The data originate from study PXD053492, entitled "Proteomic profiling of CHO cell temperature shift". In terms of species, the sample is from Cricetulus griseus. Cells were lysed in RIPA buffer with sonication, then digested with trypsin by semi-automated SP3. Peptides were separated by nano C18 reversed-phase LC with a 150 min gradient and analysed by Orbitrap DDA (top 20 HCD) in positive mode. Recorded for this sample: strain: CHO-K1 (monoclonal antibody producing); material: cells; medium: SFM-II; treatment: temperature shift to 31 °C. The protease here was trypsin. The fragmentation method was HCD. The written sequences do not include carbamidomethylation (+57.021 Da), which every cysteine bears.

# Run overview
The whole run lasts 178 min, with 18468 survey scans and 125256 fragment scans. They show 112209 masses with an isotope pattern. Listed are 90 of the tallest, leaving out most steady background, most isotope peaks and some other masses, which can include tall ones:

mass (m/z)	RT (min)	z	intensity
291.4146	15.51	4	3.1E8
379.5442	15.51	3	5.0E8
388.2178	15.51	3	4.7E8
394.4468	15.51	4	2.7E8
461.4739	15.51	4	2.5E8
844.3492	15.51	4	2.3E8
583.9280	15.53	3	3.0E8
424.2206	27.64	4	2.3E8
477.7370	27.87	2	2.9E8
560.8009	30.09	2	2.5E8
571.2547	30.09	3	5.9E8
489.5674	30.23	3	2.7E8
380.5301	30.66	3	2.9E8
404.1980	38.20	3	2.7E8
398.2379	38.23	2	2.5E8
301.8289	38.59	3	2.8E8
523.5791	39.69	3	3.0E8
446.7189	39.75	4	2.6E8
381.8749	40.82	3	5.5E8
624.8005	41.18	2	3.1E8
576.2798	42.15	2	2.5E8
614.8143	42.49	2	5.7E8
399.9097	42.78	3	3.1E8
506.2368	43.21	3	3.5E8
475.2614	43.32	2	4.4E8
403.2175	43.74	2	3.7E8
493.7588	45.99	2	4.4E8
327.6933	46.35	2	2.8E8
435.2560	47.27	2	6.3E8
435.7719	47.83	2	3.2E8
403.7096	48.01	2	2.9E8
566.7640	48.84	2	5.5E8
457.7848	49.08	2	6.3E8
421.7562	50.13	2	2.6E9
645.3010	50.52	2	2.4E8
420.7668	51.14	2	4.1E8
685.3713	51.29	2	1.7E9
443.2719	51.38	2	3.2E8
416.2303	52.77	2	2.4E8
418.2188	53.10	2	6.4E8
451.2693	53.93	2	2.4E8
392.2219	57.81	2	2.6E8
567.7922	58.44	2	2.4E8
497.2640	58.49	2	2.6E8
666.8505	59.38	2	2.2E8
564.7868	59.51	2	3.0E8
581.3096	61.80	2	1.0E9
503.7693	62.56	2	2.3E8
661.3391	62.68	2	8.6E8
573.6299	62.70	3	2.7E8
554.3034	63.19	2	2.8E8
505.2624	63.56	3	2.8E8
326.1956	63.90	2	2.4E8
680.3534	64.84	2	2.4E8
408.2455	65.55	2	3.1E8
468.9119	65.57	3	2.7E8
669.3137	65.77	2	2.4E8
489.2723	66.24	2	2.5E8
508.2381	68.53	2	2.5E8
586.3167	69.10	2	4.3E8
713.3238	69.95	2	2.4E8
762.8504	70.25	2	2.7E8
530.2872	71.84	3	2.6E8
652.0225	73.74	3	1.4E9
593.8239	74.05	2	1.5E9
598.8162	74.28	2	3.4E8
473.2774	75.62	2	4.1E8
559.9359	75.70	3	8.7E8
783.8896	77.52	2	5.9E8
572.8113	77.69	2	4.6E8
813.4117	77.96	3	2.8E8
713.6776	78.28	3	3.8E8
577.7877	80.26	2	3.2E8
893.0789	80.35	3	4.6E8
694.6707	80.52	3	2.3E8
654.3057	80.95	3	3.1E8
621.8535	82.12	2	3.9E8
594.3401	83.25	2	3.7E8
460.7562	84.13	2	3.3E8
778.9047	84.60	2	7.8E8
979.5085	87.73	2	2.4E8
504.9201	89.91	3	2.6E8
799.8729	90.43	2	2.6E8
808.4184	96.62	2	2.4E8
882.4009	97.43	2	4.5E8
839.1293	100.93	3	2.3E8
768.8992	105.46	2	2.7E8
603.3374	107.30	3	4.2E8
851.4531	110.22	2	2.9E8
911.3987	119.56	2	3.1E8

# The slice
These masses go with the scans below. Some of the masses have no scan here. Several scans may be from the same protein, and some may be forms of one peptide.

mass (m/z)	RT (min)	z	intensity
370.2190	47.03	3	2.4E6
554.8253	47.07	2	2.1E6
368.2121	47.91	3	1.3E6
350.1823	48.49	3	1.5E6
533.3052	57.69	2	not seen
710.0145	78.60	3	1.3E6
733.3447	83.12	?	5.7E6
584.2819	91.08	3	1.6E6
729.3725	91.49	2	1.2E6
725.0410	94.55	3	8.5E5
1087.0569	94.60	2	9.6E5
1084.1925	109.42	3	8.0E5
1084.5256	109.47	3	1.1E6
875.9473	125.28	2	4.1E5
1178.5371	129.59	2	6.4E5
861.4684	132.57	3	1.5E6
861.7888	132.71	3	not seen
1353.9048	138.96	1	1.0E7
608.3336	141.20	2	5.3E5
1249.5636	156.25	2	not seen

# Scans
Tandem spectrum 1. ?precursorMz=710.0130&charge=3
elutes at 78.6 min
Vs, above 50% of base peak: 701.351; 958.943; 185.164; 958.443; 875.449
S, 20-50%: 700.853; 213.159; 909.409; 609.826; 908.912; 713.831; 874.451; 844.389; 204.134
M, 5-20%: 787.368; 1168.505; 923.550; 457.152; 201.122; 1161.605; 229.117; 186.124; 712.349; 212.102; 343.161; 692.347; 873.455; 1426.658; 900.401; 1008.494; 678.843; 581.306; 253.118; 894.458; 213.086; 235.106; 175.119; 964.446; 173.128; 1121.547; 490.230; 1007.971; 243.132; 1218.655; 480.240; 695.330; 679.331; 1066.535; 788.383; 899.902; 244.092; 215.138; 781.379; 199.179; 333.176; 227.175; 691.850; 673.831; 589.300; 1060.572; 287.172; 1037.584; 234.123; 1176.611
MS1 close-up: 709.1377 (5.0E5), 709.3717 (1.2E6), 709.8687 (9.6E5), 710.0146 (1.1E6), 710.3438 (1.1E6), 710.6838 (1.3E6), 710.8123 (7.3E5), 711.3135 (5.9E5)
What each peak is: y2 +GK at 204.134 | y3 +E at 333.176 | y4 +F at 480.240 | y12 at 1426.658 | y12 2+ at 713.831 | y13 2+ +F at 787.368 | y14 2+ +N at 844.389 | y15 2+ +E at 908.912 | y16 2+ +V at 958.443 | y17 2+ +V at 1007.971 | b2 +LV at 213.159 | y2-H2O at 186.124 | y15-H2O 2+ at 899.902 | y15-NH3 2+ at 900.401 | a2 at 185.164 | int. VEN at 343.161 | int. VENF at 490.230 | y15 2+ iso1 at 909.409 | y16 2+ iso1 at 958.943
Possible sequences:
- LVVENFPSYRDEAQFEGK, almost certain, 99%
From: Heterogeneous nuclear ribonucleoprotein K (I79_020709, G3IAS8)

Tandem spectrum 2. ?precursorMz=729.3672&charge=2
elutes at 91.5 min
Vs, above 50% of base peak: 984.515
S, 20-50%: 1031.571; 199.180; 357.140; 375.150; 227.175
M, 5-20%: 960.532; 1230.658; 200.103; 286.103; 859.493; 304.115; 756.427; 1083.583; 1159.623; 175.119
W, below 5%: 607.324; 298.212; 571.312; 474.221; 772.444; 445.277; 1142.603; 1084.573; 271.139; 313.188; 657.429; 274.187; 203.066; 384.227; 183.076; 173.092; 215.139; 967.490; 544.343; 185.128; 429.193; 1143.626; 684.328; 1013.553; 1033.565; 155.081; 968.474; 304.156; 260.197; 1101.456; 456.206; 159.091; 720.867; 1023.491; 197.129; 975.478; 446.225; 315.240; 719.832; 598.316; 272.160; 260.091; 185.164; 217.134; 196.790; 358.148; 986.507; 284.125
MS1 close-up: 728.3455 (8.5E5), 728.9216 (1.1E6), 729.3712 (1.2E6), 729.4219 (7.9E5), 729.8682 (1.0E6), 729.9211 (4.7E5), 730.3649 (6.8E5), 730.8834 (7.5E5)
What each peak is: y1 +R at 175.119 | y6 at 756.427 | y8 +PM at 984.515 | y9 +V at 1083.583 | b2 +SD at 203.066 | b3 +T at 304.115 | b4 +A at 375.150 | b5 +V at 474.221 | y8-NH3 at 967.490 | b3-H2O at 286.103 | b4-H2O at 357.140 | b5-H2O at 456.206 | a5 at 446.225 | int. TA-H2O at 155.081 | int. TA at 173.092 | int. VP at 197.129 | int. TAV at 272.160
Possible sequences:
- SDTAVPMPLLEER, almost certain, 99%
From: Heterogeneous nuclear ribonucleoprotein K (I79_020709, G3IAS8)
Another precursor seems to contribute: ILAQATSDLVNAIK, 2+, precursor 728.92. Ions: b2 at 227.175 | y2 at 260.197 | b3 at 298.212 | y4 at 445.277 | y5 at 544.343 | y6 at 657.429 | y9 at 960.532 | y10 at 1031.571 | y11 at 1159.623

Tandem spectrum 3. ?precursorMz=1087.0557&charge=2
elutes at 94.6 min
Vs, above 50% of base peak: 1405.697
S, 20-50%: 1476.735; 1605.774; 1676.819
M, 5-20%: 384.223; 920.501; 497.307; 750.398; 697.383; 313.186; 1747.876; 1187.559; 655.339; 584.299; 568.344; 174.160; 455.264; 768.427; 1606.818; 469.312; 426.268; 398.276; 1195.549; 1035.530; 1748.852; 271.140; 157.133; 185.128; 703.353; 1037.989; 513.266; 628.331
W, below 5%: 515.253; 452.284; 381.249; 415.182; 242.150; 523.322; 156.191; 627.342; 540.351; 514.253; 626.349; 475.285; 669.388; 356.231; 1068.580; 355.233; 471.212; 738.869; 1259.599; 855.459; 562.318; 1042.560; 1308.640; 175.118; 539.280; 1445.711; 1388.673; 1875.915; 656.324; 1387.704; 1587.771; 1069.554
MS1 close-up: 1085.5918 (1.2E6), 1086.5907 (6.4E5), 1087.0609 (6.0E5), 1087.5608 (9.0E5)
What each peak is: y4 at 475.285 | y5 +S at 562.318 | y7 +ST at 750.398 | y9 +GL at 920.501 | y10 +D at 1035.530 | y11 +C at 1195.549 | y12 +L at 1308.640 | y13 +P at 1405.697 | y13 2+ at 703.353 | y14 +A at 1476.735 | y14 2+ at 738.869 | y15 +E at 1605.774 | y16 +A at 1676.819 | y19 +GAA at 1875.915 | b2 +AI at 185.128 | b4 +LG at 355.233 | b5 +A at 426.268 | b6 +A at 497.307 | b7 +A at 568.344 | b8 +E at 697.383 | b9 +A at 768.427 | y13-NH3 at 1388.673 | y15-H2O at 1587.771 | a2 at 157.133 | a5 at 398.276 | a6 at 469.312 | a7 at 540.351 | a8 at 669.388 | int. LQ at 242.150 | int. GAAA at 271.140 | int. LGAA at 313.186
Possible sequences:
- AILGAAAEAPLCDGLSTSSLQK, almost certain, 99%
From: Liprin-beta-1 isoform X1 (Ppfibp1, A0A9J7H8G1)

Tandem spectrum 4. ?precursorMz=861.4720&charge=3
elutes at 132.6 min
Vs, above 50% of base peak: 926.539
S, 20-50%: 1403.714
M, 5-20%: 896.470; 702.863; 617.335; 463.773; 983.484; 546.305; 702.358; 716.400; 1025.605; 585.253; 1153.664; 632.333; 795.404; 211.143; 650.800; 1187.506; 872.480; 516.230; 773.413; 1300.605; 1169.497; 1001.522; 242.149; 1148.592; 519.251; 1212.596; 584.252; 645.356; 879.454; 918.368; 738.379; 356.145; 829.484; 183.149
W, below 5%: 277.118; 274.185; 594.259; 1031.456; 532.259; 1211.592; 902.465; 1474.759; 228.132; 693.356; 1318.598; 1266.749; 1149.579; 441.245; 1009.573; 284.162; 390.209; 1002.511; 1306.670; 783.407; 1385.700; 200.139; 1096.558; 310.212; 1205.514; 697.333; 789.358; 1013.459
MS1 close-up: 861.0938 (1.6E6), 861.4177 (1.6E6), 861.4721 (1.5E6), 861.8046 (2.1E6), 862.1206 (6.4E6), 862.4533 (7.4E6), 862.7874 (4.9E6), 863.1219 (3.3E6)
What each peak is: y2 +VR at 274.185 | y5 +IEE at 645.356 | y6 +Q at 773.413 | y7 +V at 872.480 | y8 +E at 1001.522 | y9 +F at 1148.592 | y11 +GT at 1306.670 | y12 +P at 1403.714 | y12 2+ at 702.358 | y13 +A at 1474.759 | b2 +IN at 228.132 | b4 +NV at 441.245 | b7 +IDN at 783.407 | b8 +L at 896.470 | b9 +I at 1009.573 | y12-H2O at 1385.700 | y12-H2O 2+ at 693.356 | b8-NH3 at 879.454 | a2 at 200.139 | y12 2+ iso1 at 702.863
Possible sequences:
- INNVIDNLIVAPGTFEVQIEEVR, highly likely, 90%
From: Interleukin enhancer-binding factor 2 (H671_1g1486, A0A061ILZ8)
Another precursor seems to contribute: TSIEDQDELSSLLQVPLVAGTVNR, 3+, precursor 862.12. Ions: y6 at 617.335 | y7 at 716.400 | y8 at 829.484 | b8 at 918.368 | y9 at 926.539 | y10 at 1025.605 | b9 at 1031.456 | y11 at 1153.664 | b11 at 1205.514 | y12 at 1266.749 | b12 at 1318.598

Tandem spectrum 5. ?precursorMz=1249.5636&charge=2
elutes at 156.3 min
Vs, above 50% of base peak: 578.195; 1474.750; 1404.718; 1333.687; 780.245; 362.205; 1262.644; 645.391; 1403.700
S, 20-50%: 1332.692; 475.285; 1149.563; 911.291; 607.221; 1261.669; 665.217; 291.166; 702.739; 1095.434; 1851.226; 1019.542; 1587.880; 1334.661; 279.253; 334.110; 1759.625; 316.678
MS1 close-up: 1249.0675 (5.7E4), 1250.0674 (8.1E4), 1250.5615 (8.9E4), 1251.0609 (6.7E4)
What each peak is: y3 +GSK at 291.166 | y4 +A at 362.205 | y5 +I at 475.285 | y7 +GI at 645.391 | y12 at 1261.669 | y13 +A at 1332.692 | y14 +A at 1403.700 | y15 +A at 1474.750 | b5 at 578.195 | b6 +S at 665.217 | b7 +D at 780.245 | b8 +M at 911.291 | b10 +LA at 1095.434 | y13 iso1 at 1333.687
Possible sequences:
- (+42.01)-MMSDASDMLAAALEQMDGIIAGSK, almost certain, 99%
From: Liprin-beta-1 isoform X1 (Ppfibp1, A0A9J7H8G1)

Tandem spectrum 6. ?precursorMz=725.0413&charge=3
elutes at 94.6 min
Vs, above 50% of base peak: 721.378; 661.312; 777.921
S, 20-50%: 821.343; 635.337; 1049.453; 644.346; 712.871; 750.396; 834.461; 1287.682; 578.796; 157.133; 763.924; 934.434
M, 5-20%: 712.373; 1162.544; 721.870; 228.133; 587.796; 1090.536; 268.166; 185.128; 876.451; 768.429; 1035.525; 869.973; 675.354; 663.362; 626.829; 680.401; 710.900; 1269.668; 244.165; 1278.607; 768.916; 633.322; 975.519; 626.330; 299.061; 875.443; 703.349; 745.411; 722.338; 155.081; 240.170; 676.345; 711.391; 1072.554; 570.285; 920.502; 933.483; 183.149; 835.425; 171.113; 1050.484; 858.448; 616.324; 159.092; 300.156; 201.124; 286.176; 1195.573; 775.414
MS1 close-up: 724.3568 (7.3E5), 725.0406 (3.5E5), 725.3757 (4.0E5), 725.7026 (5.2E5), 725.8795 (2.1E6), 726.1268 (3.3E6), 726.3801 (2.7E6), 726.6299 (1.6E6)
The same neutral mass as scan 3, at another charge and at about the same time. Recurring here: that scan's b2, b9, y7, y9, y10, y11 and y13 2+.
What each peak is: y6 at 663.362 | y7 +S at 750.396 | y9 +GL at 920.502 | y10 +D at 1035.525 | y11 +C at 1195.573 | y13 2+ +PL at 703.349 | b2 +AI at 185.128 | b9 at 768.429 | a2 at 157.133
Possible sequences:
- AILGAAAEAPLCDGLSTSSLQK, highly likely, 90%
From: Liprin-beta-1 isoform X1 (Ppfibp1, A0A9J7H8G1)
Another precursor seems to contribute: QVASHVGLHSASIPGILALDLCPSDTNK, 4+, precursor 725.88. Ions: b2 at 228.133 | y6 at 661.312 | y7 at 821.343 | y9 at 1049.453 | y10 at 1162.544 | b13 at 1287.682

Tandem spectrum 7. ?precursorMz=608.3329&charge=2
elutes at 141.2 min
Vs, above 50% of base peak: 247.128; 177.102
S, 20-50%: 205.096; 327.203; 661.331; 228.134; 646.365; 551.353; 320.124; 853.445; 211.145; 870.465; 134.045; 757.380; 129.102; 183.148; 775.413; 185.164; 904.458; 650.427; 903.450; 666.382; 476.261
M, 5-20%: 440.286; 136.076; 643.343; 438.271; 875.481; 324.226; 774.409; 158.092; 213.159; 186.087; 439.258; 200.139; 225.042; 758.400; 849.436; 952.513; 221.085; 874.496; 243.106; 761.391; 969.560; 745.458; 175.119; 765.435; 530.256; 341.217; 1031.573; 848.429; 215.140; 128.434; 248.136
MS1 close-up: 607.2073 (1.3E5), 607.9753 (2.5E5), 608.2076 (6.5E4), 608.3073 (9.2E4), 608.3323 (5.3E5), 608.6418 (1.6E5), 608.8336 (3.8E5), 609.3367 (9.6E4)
What each peak is: y1 +D at 134.045 | y2 +L at 247.128 | b2 +GF at 205.096 | b3 +D at 320.124 | b5 +PL at 530.256 | b6 +L at 643.343 | b7 +N at 757.380 | b8 +L at 870.465 | b8-NH3 at 853.445 | b9-NH3 at 952.513 | a2 at 177.102 | int. PLL at 324.226 | int. NLV at 327.203 | int. LLN at 341.217 | int. PLLN at 438.271 | int. LNLV at 440.286 | int. PLLNL at 551.353
Possible sequences:
- GFDPLLNLVLD, almost certain, 99%
From: U6 snRNA-associated Sm-like protein LSm7 (Lsm7, G3HFB8)

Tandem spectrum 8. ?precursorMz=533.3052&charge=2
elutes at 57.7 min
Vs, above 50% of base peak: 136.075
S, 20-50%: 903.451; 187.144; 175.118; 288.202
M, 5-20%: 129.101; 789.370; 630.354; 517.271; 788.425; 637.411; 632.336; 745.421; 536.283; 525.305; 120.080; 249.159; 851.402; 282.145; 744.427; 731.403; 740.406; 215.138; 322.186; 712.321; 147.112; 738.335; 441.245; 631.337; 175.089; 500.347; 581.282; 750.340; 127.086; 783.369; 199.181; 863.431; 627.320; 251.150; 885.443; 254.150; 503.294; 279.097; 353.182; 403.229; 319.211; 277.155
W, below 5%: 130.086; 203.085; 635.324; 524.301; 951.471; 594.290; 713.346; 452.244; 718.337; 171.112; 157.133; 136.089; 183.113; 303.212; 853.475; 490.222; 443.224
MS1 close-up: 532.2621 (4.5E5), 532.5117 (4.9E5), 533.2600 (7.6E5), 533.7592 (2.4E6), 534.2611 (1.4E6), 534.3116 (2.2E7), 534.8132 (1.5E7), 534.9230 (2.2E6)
What each peak is: y1 +R at 175.118 | y2 +L at 288.202 | y3 +D at 403.229 | y5 +VE at 631.337 | y6 +L at 744.427 | y7 2+ +H at 441.245 | b3 +ALH at 322.186 | a2 at 157.133 | parent-H2O 2+ at 524.301
Possible sequences:
- ALHLVEDLR, highly likely, 90%
From: Liprin-beta-1 isoform X1 (Ppfibp1, A0A9J7H8G1)

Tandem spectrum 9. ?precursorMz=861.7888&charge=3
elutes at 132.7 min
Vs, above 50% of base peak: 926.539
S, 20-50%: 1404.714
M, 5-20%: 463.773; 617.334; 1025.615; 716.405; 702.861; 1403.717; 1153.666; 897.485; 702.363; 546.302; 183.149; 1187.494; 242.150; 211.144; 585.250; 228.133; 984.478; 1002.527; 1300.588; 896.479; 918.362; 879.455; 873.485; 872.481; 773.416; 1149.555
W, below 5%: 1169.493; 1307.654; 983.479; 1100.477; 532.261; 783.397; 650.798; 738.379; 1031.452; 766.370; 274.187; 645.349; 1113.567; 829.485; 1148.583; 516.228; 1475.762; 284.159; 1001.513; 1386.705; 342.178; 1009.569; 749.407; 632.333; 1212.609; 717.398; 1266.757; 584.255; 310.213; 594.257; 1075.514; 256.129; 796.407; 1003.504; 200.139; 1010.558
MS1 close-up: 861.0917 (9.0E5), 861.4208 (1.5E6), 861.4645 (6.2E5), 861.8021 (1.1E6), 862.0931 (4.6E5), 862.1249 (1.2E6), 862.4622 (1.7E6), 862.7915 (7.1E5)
What each peak is: none made
Possible sequences: no reliable match

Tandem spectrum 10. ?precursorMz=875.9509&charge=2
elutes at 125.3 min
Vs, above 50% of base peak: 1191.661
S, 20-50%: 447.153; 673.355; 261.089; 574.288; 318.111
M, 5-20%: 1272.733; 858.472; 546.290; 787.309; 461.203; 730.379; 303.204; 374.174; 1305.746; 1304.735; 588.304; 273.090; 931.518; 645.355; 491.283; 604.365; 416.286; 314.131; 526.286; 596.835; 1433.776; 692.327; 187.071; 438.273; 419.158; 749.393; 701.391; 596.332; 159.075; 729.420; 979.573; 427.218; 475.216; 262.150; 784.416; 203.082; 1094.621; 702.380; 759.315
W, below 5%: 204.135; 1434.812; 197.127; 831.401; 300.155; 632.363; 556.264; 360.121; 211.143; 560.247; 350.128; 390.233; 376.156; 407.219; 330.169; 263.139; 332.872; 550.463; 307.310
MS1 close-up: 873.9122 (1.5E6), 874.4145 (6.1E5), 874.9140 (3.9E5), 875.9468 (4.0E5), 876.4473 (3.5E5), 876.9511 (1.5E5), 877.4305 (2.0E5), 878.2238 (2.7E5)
What each peak is: y4 at 390.233 | y5 +T at 491.283 | y6 +L at 604.365 | y9 +YVL at 979.573 | y10 +D at 1094.621 | y11 +P at 1191.661 | y11 2+ at 596.332 | y12 +L at 1304.735 | y13 +E at 1433.776 | b2 +DA at 187.071 | b3 +M at 318.111 | b4 +E at 447.153 | b5 +L at 560.247 | a2 at 159.075 | a4 at 419.158 | int. MEL at 374.174 | int. PDYV at 475.216 | int. PDYVL at 588.304 | y11 2+ iso1 at 596.835 | y12 iso1 at 1305.746
Possible sequences:
- DAMELPDYVLLTATAK, almost certain, 99%
From: Liprin-beta-1 isoform X1 (Ppfibp1, A0A9J7H8G1)

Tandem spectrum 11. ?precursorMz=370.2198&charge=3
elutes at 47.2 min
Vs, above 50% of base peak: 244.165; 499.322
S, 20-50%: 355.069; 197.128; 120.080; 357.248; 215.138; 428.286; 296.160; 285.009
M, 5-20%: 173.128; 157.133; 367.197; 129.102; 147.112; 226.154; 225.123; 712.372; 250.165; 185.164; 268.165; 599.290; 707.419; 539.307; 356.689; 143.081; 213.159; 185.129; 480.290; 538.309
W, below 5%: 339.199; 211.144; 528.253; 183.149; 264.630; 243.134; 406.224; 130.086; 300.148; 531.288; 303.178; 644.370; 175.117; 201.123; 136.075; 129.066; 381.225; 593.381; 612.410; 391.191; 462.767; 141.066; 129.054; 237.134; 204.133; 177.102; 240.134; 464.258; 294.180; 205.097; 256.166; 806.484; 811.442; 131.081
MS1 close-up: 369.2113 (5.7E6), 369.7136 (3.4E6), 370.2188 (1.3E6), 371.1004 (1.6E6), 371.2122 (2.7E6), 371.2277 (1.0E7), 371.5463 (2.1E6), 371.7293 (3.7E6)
What each peak is: y1 +R at 175.117 | y3 +SE at 391.191 | y4 +H at 528.253 | y4 2+ at 264.630 | y5 +A at 599.290 | y5 2+ at 300.148 | y6 +L at 712.372 | y6 2+ at 356.689 | y7 +V at 811.442 | y7 2+ at 406.224 | y8 2+ +I at 462.767 | b2 +AL at 185.129 | a2 at 157.133
Possible sequences:
- ALIVLAHSER, highly likely, 90%
From: NAD(P)H dehydrogenase [quinone] 1 (Nqo1, G3I015)

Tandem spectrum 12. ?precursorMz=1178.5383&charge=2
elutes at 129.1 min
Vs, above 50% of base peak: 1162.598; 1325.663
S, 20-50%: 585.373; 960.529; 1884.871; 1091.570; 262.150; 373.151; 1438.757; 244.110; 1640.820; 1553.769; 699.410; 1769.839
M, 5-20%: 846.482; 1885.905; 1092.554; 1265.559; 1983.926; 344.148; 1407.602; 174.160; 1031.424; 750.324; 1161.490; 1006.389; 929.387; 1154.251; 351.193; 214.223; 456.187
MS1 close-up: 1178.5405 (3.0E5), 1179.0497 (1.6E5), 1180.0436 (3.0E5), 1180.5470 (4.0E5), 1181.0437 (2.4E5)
What each peak is: y2 +SR at 262.150 | y5 +PII at 585.373 | y6 +N at 699.410 | y7 +F at 846.482 | y8 +N at 960.529 | y9 +M at 1091.570 | y10 +A at 1162.598 | y11 +Y at 1325.663 | y12 +L at 1438.757 | y13 +D at 1553.769 | y14 +S at 1640.820 | y15 +E at 1769.839 | y16 +D at 1884.871 | y17 +V at 1983.926 | b2 +GW at 244.110 | b3 +E at 373.151 | b9 at 1031.424
Possible sequences:
- GWEVDESDLYAMNFNPIISR, highly likely, 90%
From: NAD(P)H dehydrogenase [quinone] 1 (Nqo1, G3I015)

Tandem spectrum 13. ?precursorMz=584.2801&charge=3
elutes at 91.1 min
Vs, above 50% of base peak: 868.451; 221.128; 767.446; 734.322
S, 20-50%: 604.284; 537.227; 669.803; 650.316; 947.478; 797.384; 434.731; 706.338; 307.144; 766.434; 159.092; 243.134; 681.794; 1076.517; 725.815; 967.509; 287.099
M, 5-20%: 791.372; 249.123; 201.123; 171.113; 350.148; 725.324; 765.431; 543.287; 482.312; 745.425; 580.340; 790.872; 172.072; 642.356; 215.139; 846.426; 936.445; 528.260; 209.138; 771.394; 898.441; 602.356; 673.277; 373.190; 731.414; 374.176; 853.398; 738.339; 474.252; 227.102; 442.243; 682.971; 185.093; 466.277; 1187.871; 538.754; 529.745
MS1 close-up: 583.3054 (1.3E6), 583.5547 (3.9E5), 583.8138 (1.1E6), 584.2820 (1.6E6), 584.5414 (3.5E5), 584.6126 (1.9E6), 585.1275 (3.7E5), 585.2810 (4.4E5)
What each peak is: y5 at 602.356 | y6 +E at 731.414 | y7 +D at 846.426 | y8 +T at 947.478 | y8 2+ at 474.252 | y9 +E at 1076.517 | y9 2+ at 538.754 | y10 2+ +M at 604.284 | y11 2+ +M at 669.803 | y12 2+ +E at 734.322 | y13 2+ +L at 790.872 | b2 +GL at 171.113 | y12-H2O 2+ at 725.324 | y12-NH3 2+ at 725.815 | int. LEM at 374.176 | y13 2+ iso1 at 791.372
Possible sequences:
- GLLEMMETDEKEGLR, almost certain, 99%
From: Liprin-beta-1 isoform X1 (Ppfibp1, A0A9J7H8G1)
Another precursor seems to contribute: TFSVWYVPEVTGTHK, 3+, precursor 584.29. Ions: b2 at 249.123 | y4 at 442.243 | y5 at 543.287 | y6 at 642.356 | y7 at 771.394 | y8 at 868.451

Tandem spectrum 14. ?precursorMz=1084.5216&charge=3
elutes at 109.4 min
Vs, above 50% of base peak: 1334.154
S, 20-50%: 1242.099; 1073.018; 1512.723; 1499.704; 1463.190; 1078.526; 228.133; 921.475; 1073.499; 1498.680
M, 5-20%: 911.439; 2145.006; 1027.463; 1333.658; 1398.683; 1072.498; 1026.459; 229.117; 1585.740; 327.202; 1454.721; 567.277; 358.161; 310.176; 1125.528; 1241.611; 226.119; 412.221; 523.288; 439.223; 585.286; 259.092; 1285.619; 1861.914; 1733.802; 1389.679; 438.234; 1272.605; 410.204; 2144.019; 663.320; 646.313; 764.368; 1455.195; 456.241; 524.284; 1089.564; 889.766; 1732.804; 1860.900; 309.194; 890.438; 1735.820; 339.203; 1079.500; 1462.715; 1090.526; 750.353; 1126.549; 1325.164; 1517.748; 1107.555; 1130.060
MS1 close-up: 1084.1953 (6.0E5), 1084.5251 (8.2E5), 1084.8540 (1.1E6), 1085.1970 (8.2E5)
What each peak is: y5 at 663.320 | y6 +T at 764.368 | y7 +F at 911.439 | y8 +D at 1026.459 | y9 +V at 1125.528 | y10 +F at 1272.605 | y12 +PE at 1498.680 | y13 +S at 1585.740 | y14 +F at 1732.804 | y15 +K at 1860.900 | y18 +PAD at 2144.019 | y18 2+ at 1072.498 | y21 2+ +PQ(+0.98)L at 1242.099 | y22 2+ +S at 1285.619 | y23 2+ +P at 1334.154 | y24 2+ +E at 1398.683 | y25 2+ +E at 1463.190 | y26 2+ +V at 1512.723 | b2 +QV at 228.133 | b3 +V at 327.202 | b4 +E at 456.241 | b5 +E at 585.286 | y24-H2O 2+ at 1389.679 | b3-H2O at 309.194 | b3-NH3 at 310.176 | b4-H2O at 438.234 | b4-NH3 at 439.223 | b5-H2O at 567.277 | b10-H2O at 1090.526 | b16-H2O at 1735.820 | parent-H2O 3+ at 1078.526 | int. VE at 229.117 | int. EE at 259.092 | int. VEE at 358.161 | int. PADK at 412.221 | y8 iso1 at 1027.463 | y14 iso1 at 1733.802 | y15 iso1 at 1861.914 | y18 iso1 at 2145.006
Possible sequences:
- QVVEEPSPQ(+0.98)LPADKFSPEFVDFTSQCLR, less likely, 25%
From: mitogen-activated protein kinase kinase (Map2k3, A0A8C2QPB0), if the peptide is right

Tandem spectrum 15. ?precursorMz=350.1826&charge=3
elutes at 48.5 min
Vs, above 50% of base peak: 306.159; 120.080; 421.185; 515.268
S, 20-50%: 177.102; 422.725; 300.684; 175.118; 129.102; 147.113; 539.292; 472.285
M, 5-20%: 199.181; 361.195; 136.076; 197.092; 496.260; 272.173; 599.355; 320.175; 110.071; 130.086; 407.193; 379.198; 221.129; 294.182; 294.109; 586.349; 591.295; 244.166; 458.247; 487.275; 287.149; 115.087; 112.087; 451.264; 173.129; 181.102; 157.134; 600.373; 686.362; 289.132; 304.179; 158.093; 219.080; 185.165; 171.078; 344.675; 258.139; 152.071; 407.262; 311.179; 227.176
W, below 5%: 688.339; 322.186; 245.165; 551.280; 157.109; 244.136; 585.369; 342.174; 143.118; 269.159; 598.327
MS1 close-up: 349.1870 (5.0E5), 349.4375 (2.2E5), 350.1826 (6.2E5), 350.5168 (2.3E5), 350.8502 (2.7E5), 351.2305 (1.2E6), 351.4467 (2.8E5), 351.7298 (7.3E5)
What each peak is: y1 +R at 175.118 | y2 +M at 306.159 | y3 +D at 421.185 | y5 +GL at 591.295 | y6 +P at 688.339 | y6 2+ at 344.675 | y7 2+ +R at 422.725 | y8 2+ +F at 496.260 | b3 +GFR at 361.195 | b3 2+ at 181.102 | b4 +P at 458.247 | b5 +G at 515.268 | b5 2+ at 258.139 | y1-H2O at 157.109 | y1-NH3 at 158.093 | y2-NH3 at 289.132 | a2 at 177.102 | a5 at 487.275 | int. RPG at 311.179 | imm(R-NH3) at 112.087 | imm(F) at 120.080
Possible sequences:
- GFRPGLDMR, almost certain, 99%
From: Liprin-beta-1 isoform X1 (Ppfibp1, A0A9J7H8G1)

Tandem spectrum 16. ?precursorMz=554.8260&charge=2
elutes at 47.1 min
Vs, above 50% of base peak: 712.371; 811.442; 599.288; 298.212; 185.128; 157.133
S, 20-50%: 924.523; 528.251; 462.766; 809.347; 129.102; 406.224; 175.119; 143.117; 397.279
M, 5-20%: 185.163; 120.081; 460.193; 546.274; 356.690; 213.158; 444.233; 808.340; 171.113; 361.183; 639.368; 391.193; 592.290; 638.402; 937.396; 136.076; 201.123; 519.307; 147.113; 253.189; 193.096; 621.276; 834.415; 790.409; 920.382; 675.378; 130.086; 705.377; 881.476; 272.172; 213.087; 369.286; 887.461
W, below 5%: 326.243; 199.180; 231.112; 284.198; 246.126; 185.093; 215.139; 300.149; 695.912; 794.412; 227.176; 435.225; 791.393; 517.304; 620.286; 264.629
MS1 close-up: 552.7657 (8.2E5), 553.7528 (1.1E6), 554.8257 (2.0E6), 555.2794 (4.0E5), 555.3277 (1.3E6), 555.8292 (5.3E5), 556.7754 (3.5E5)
The same neutral mass as scan 11, in a different charge state and at about the same time. Shared peaks include scan 11's y4, y5, y5 2+, y6, y6 2+, y7, y7 2+ and y8 2+.
What each peak is: y1 +R at 175.119 | y3 +SE at 391.193 | y4 +H at 528.251 | y5 +A at 599.288 | y5 2+ at 300.149 | y6 +L at 712.371 | y6 2+ at 356.690 | y7 +V at 811.442 | y7 2+ at 406.224 | y8 +I at 924.523 | y8 2+ at 462.766 | y9 2+ +L at 519.307 | b2 +AL at 185.128 | b3 +I at 298.212 | b4 +V at 397.279 | y7-NH3 at 794.412 | a2 at 157.133 | a4 at 369.286 | int. IV-CO at 185.163 | int. LI-CO at 199.180 | int. IV at 213.158 | int. LI at 227.176 | int. VLA at 284.198 | int. LIV at 326.243
Possible sequences:
- ALIVLAHSER, almost certain, 99%
From: NAD(P)H dehydrogenase [quinone] 1 (Nqo1, G3I015)

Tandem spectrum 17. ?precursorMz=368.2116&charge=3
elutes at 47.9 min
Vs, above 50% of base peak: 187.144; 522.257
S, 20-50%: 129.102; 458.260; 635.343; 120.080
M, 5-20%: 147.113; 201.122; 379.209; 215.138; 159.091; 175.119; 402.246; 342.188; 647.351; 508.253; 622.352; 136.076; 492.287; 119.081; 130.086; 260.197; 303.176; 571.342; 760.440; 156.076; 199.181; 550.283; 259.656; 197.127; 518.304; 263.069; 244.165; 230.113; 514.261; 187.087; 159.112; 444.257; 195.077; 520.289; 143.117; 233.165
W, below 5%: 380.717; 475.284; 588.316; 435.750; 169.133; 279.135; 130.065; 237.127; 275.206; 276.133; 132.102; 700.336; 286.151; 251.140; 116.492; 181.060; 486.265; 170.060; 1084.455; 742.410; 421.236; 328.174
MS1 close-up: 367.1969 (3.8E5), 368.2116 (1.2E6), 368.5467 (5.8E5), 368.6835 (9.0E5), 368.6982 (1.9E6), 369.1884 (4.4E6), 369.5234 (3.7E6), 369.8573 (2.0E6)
What each peak is: y1 +K at 147.113 | y2 +K at 275.206 | y4 +GW at 518.304 | y4 2+ at 259.656 | y5 +E at 647.351 | y6 +L at 760.440 | y6 2+ at 380.717 | b2 +TQ at 230.113 | y1-H2O at 129.102 | y1-NH3 at 130.086 | y3-NH3 at 444.257 | y4-NH3 2+ at 251.140 | y6-H2O at 742.410 | y8-H2O 2+ at 492.287 | imm(W) at 159.091
Possible sequences:
- TQILEGWKK, almost certain, 99%
From: NAD(P)H dehydrogenase [quinone] 1 (Nqo1, G3I015)

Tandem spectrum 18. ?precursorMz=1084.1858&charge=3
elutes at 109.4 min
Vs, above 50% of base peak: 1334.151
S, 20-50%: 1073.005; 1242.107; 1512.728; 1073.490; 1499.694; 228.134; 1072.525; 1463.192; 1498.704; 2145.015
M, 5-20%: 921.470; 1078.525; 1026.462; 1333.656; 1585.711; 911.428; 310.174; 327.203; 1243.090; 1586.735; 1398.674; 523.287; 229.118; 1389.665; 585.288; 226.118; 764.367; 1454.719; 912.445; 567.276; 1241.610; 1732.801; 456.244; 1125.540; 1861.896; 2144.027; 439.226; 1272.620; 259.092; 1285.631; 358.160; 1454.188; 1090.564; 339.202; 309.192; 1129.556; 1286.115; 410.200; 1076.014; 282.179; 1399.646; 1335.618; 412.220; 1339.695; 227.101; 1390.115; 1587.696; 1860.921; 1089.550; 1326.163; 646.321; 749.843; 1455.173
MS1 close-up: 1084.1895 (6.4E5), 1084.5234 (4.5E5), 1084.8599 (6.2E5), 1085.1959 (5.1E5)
What each peak is: y6 at 764.367 | y7 +F at 911.428 | y8 +D at 1026.462 | y9 +V at 1125.540 | y10 +F at 1272.620 | y12 +PE at 1498.704 | y12 2+ at 749.843 | y13 +S at 1585.711 | y14 +F at 1732.801 | y15 +K at 1860.921 | y18 +PAD at 2144.027 | y18 2+ at 1072.525 | y21 2+ +PQL at 1241.610 | y23 2+ +PS at 1333.656 | b2 +QV at 228.134 | b3 +V at 327.203 | b4 +E at 456.244 | b5 +E at 585.288 | y24-NH3 2+ at 1389.665 | y25-NH3 2+ at 1454.188 | b3-H2O at 309.192 | b3-NH3 at 310.174 | b4-NH3 at 439.226 | b5-H2O at 567.276 | b10-H2O at 1089.550 | b23-H2O 2+ at 1285.631 | b23-NH3 2+ at 1286.115 | parent-NH3 3+ at 1078.525 | int. LPA at 282.179 | int. PQL at 339.202 | int. VEE at 358.160 | int. PADK at 412.220 | int. PSPQL at 523.287 | int. PADKFS at 646.321 | y18 iso1 at 2145.015
Possible sequences:
- QVVEEPSPQLPADKFSPEFVDFTSQCLR, almost certain, 99%
From: mitogen-activated protein kinase kinase (Map2k3, A0A8C2QPB0)

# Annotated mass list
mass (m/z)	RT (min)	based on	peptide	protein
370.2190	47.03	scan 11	ALIVLAHSER	Nqo1
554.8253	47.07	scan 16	ALIVLAHSER	Nqo1
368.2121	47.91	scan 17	TQILEGWKK	Nqo1
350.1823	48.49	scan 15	GFRPGLDMR	Ppfibp1
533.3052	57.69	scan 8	ALHLVEDLR	Ppfibp1
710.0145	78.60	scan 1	LVVENFPSYRDEAQFEGK	Heterogeneous nuclear ribonucleoprotein K (G3IAS8)
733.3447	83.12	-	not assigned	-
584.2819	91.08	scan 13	GLLEMMETDEKEGLR	Ppfibp1
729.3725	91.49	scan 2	SDTAVPMPLLEER	Heterogeneous nuclear ribonucleoprotein K (G3IAS8)
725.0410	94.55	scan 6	AILGAAAEAPLCDGLSTSSLQK	Ppfibp1
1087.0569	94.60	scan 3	AILGAAAEAPLCDGLSTSSLQK	Ppfibp1
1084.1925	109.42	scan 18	QVVEEPSPQLPADKFSPEFVDFTSQCLR	Map2k3
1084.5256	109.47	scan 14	QVVEEPSPQ(+0.98)LPADKFSPEFVDFTSQCLR (only a guess)	Map2k3, if the peptide is right
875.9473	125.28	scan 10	DAMELPDYVLLTATAK	Ppfibp1
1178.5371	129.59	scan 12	GWEVDESDLYAMNFNPIISR	Nqo1
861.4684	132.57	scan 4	INNVIDNLIVAPGTFEVQIEEVR	Interleukin enhancer-binding factor 2 (A0A061ILZ8)
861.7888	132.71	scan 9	not assigned	-
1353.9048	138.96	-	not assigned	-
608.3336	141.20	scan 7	GFDPLLNLVLD	Lsm7
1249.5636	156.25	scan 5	(+42.01)-MMSDASDMLAAALEQMDGIIAGSK	Ppfibp1

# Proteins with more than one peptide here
- Scans 1 and 2: 2 peptides of Heterogeneous nuclear ribonucleoprotein K (I79_020709, G3IAS8). These scans cover residues 412-424 and 460-477 of its 1648 residues.
- Scans 3, 5, 6, 8, 10, 13 and 15: 6 peptides of Liprin-beta-1 isoform X1 (Ppfibp1, A0A9J7H8G1). These scans cover residues 1-24, 48-71, 417-438, 870-885 and 927-935 of its 997 residues.
- Scans 11, 12, 16 and 17: 3 peptides of NAD(P)H dehydrogenase [quinone] 1 (Nqo1, G3I015). These scans cover residues 6-15, 34-53 and 202-210 of its 274 residues.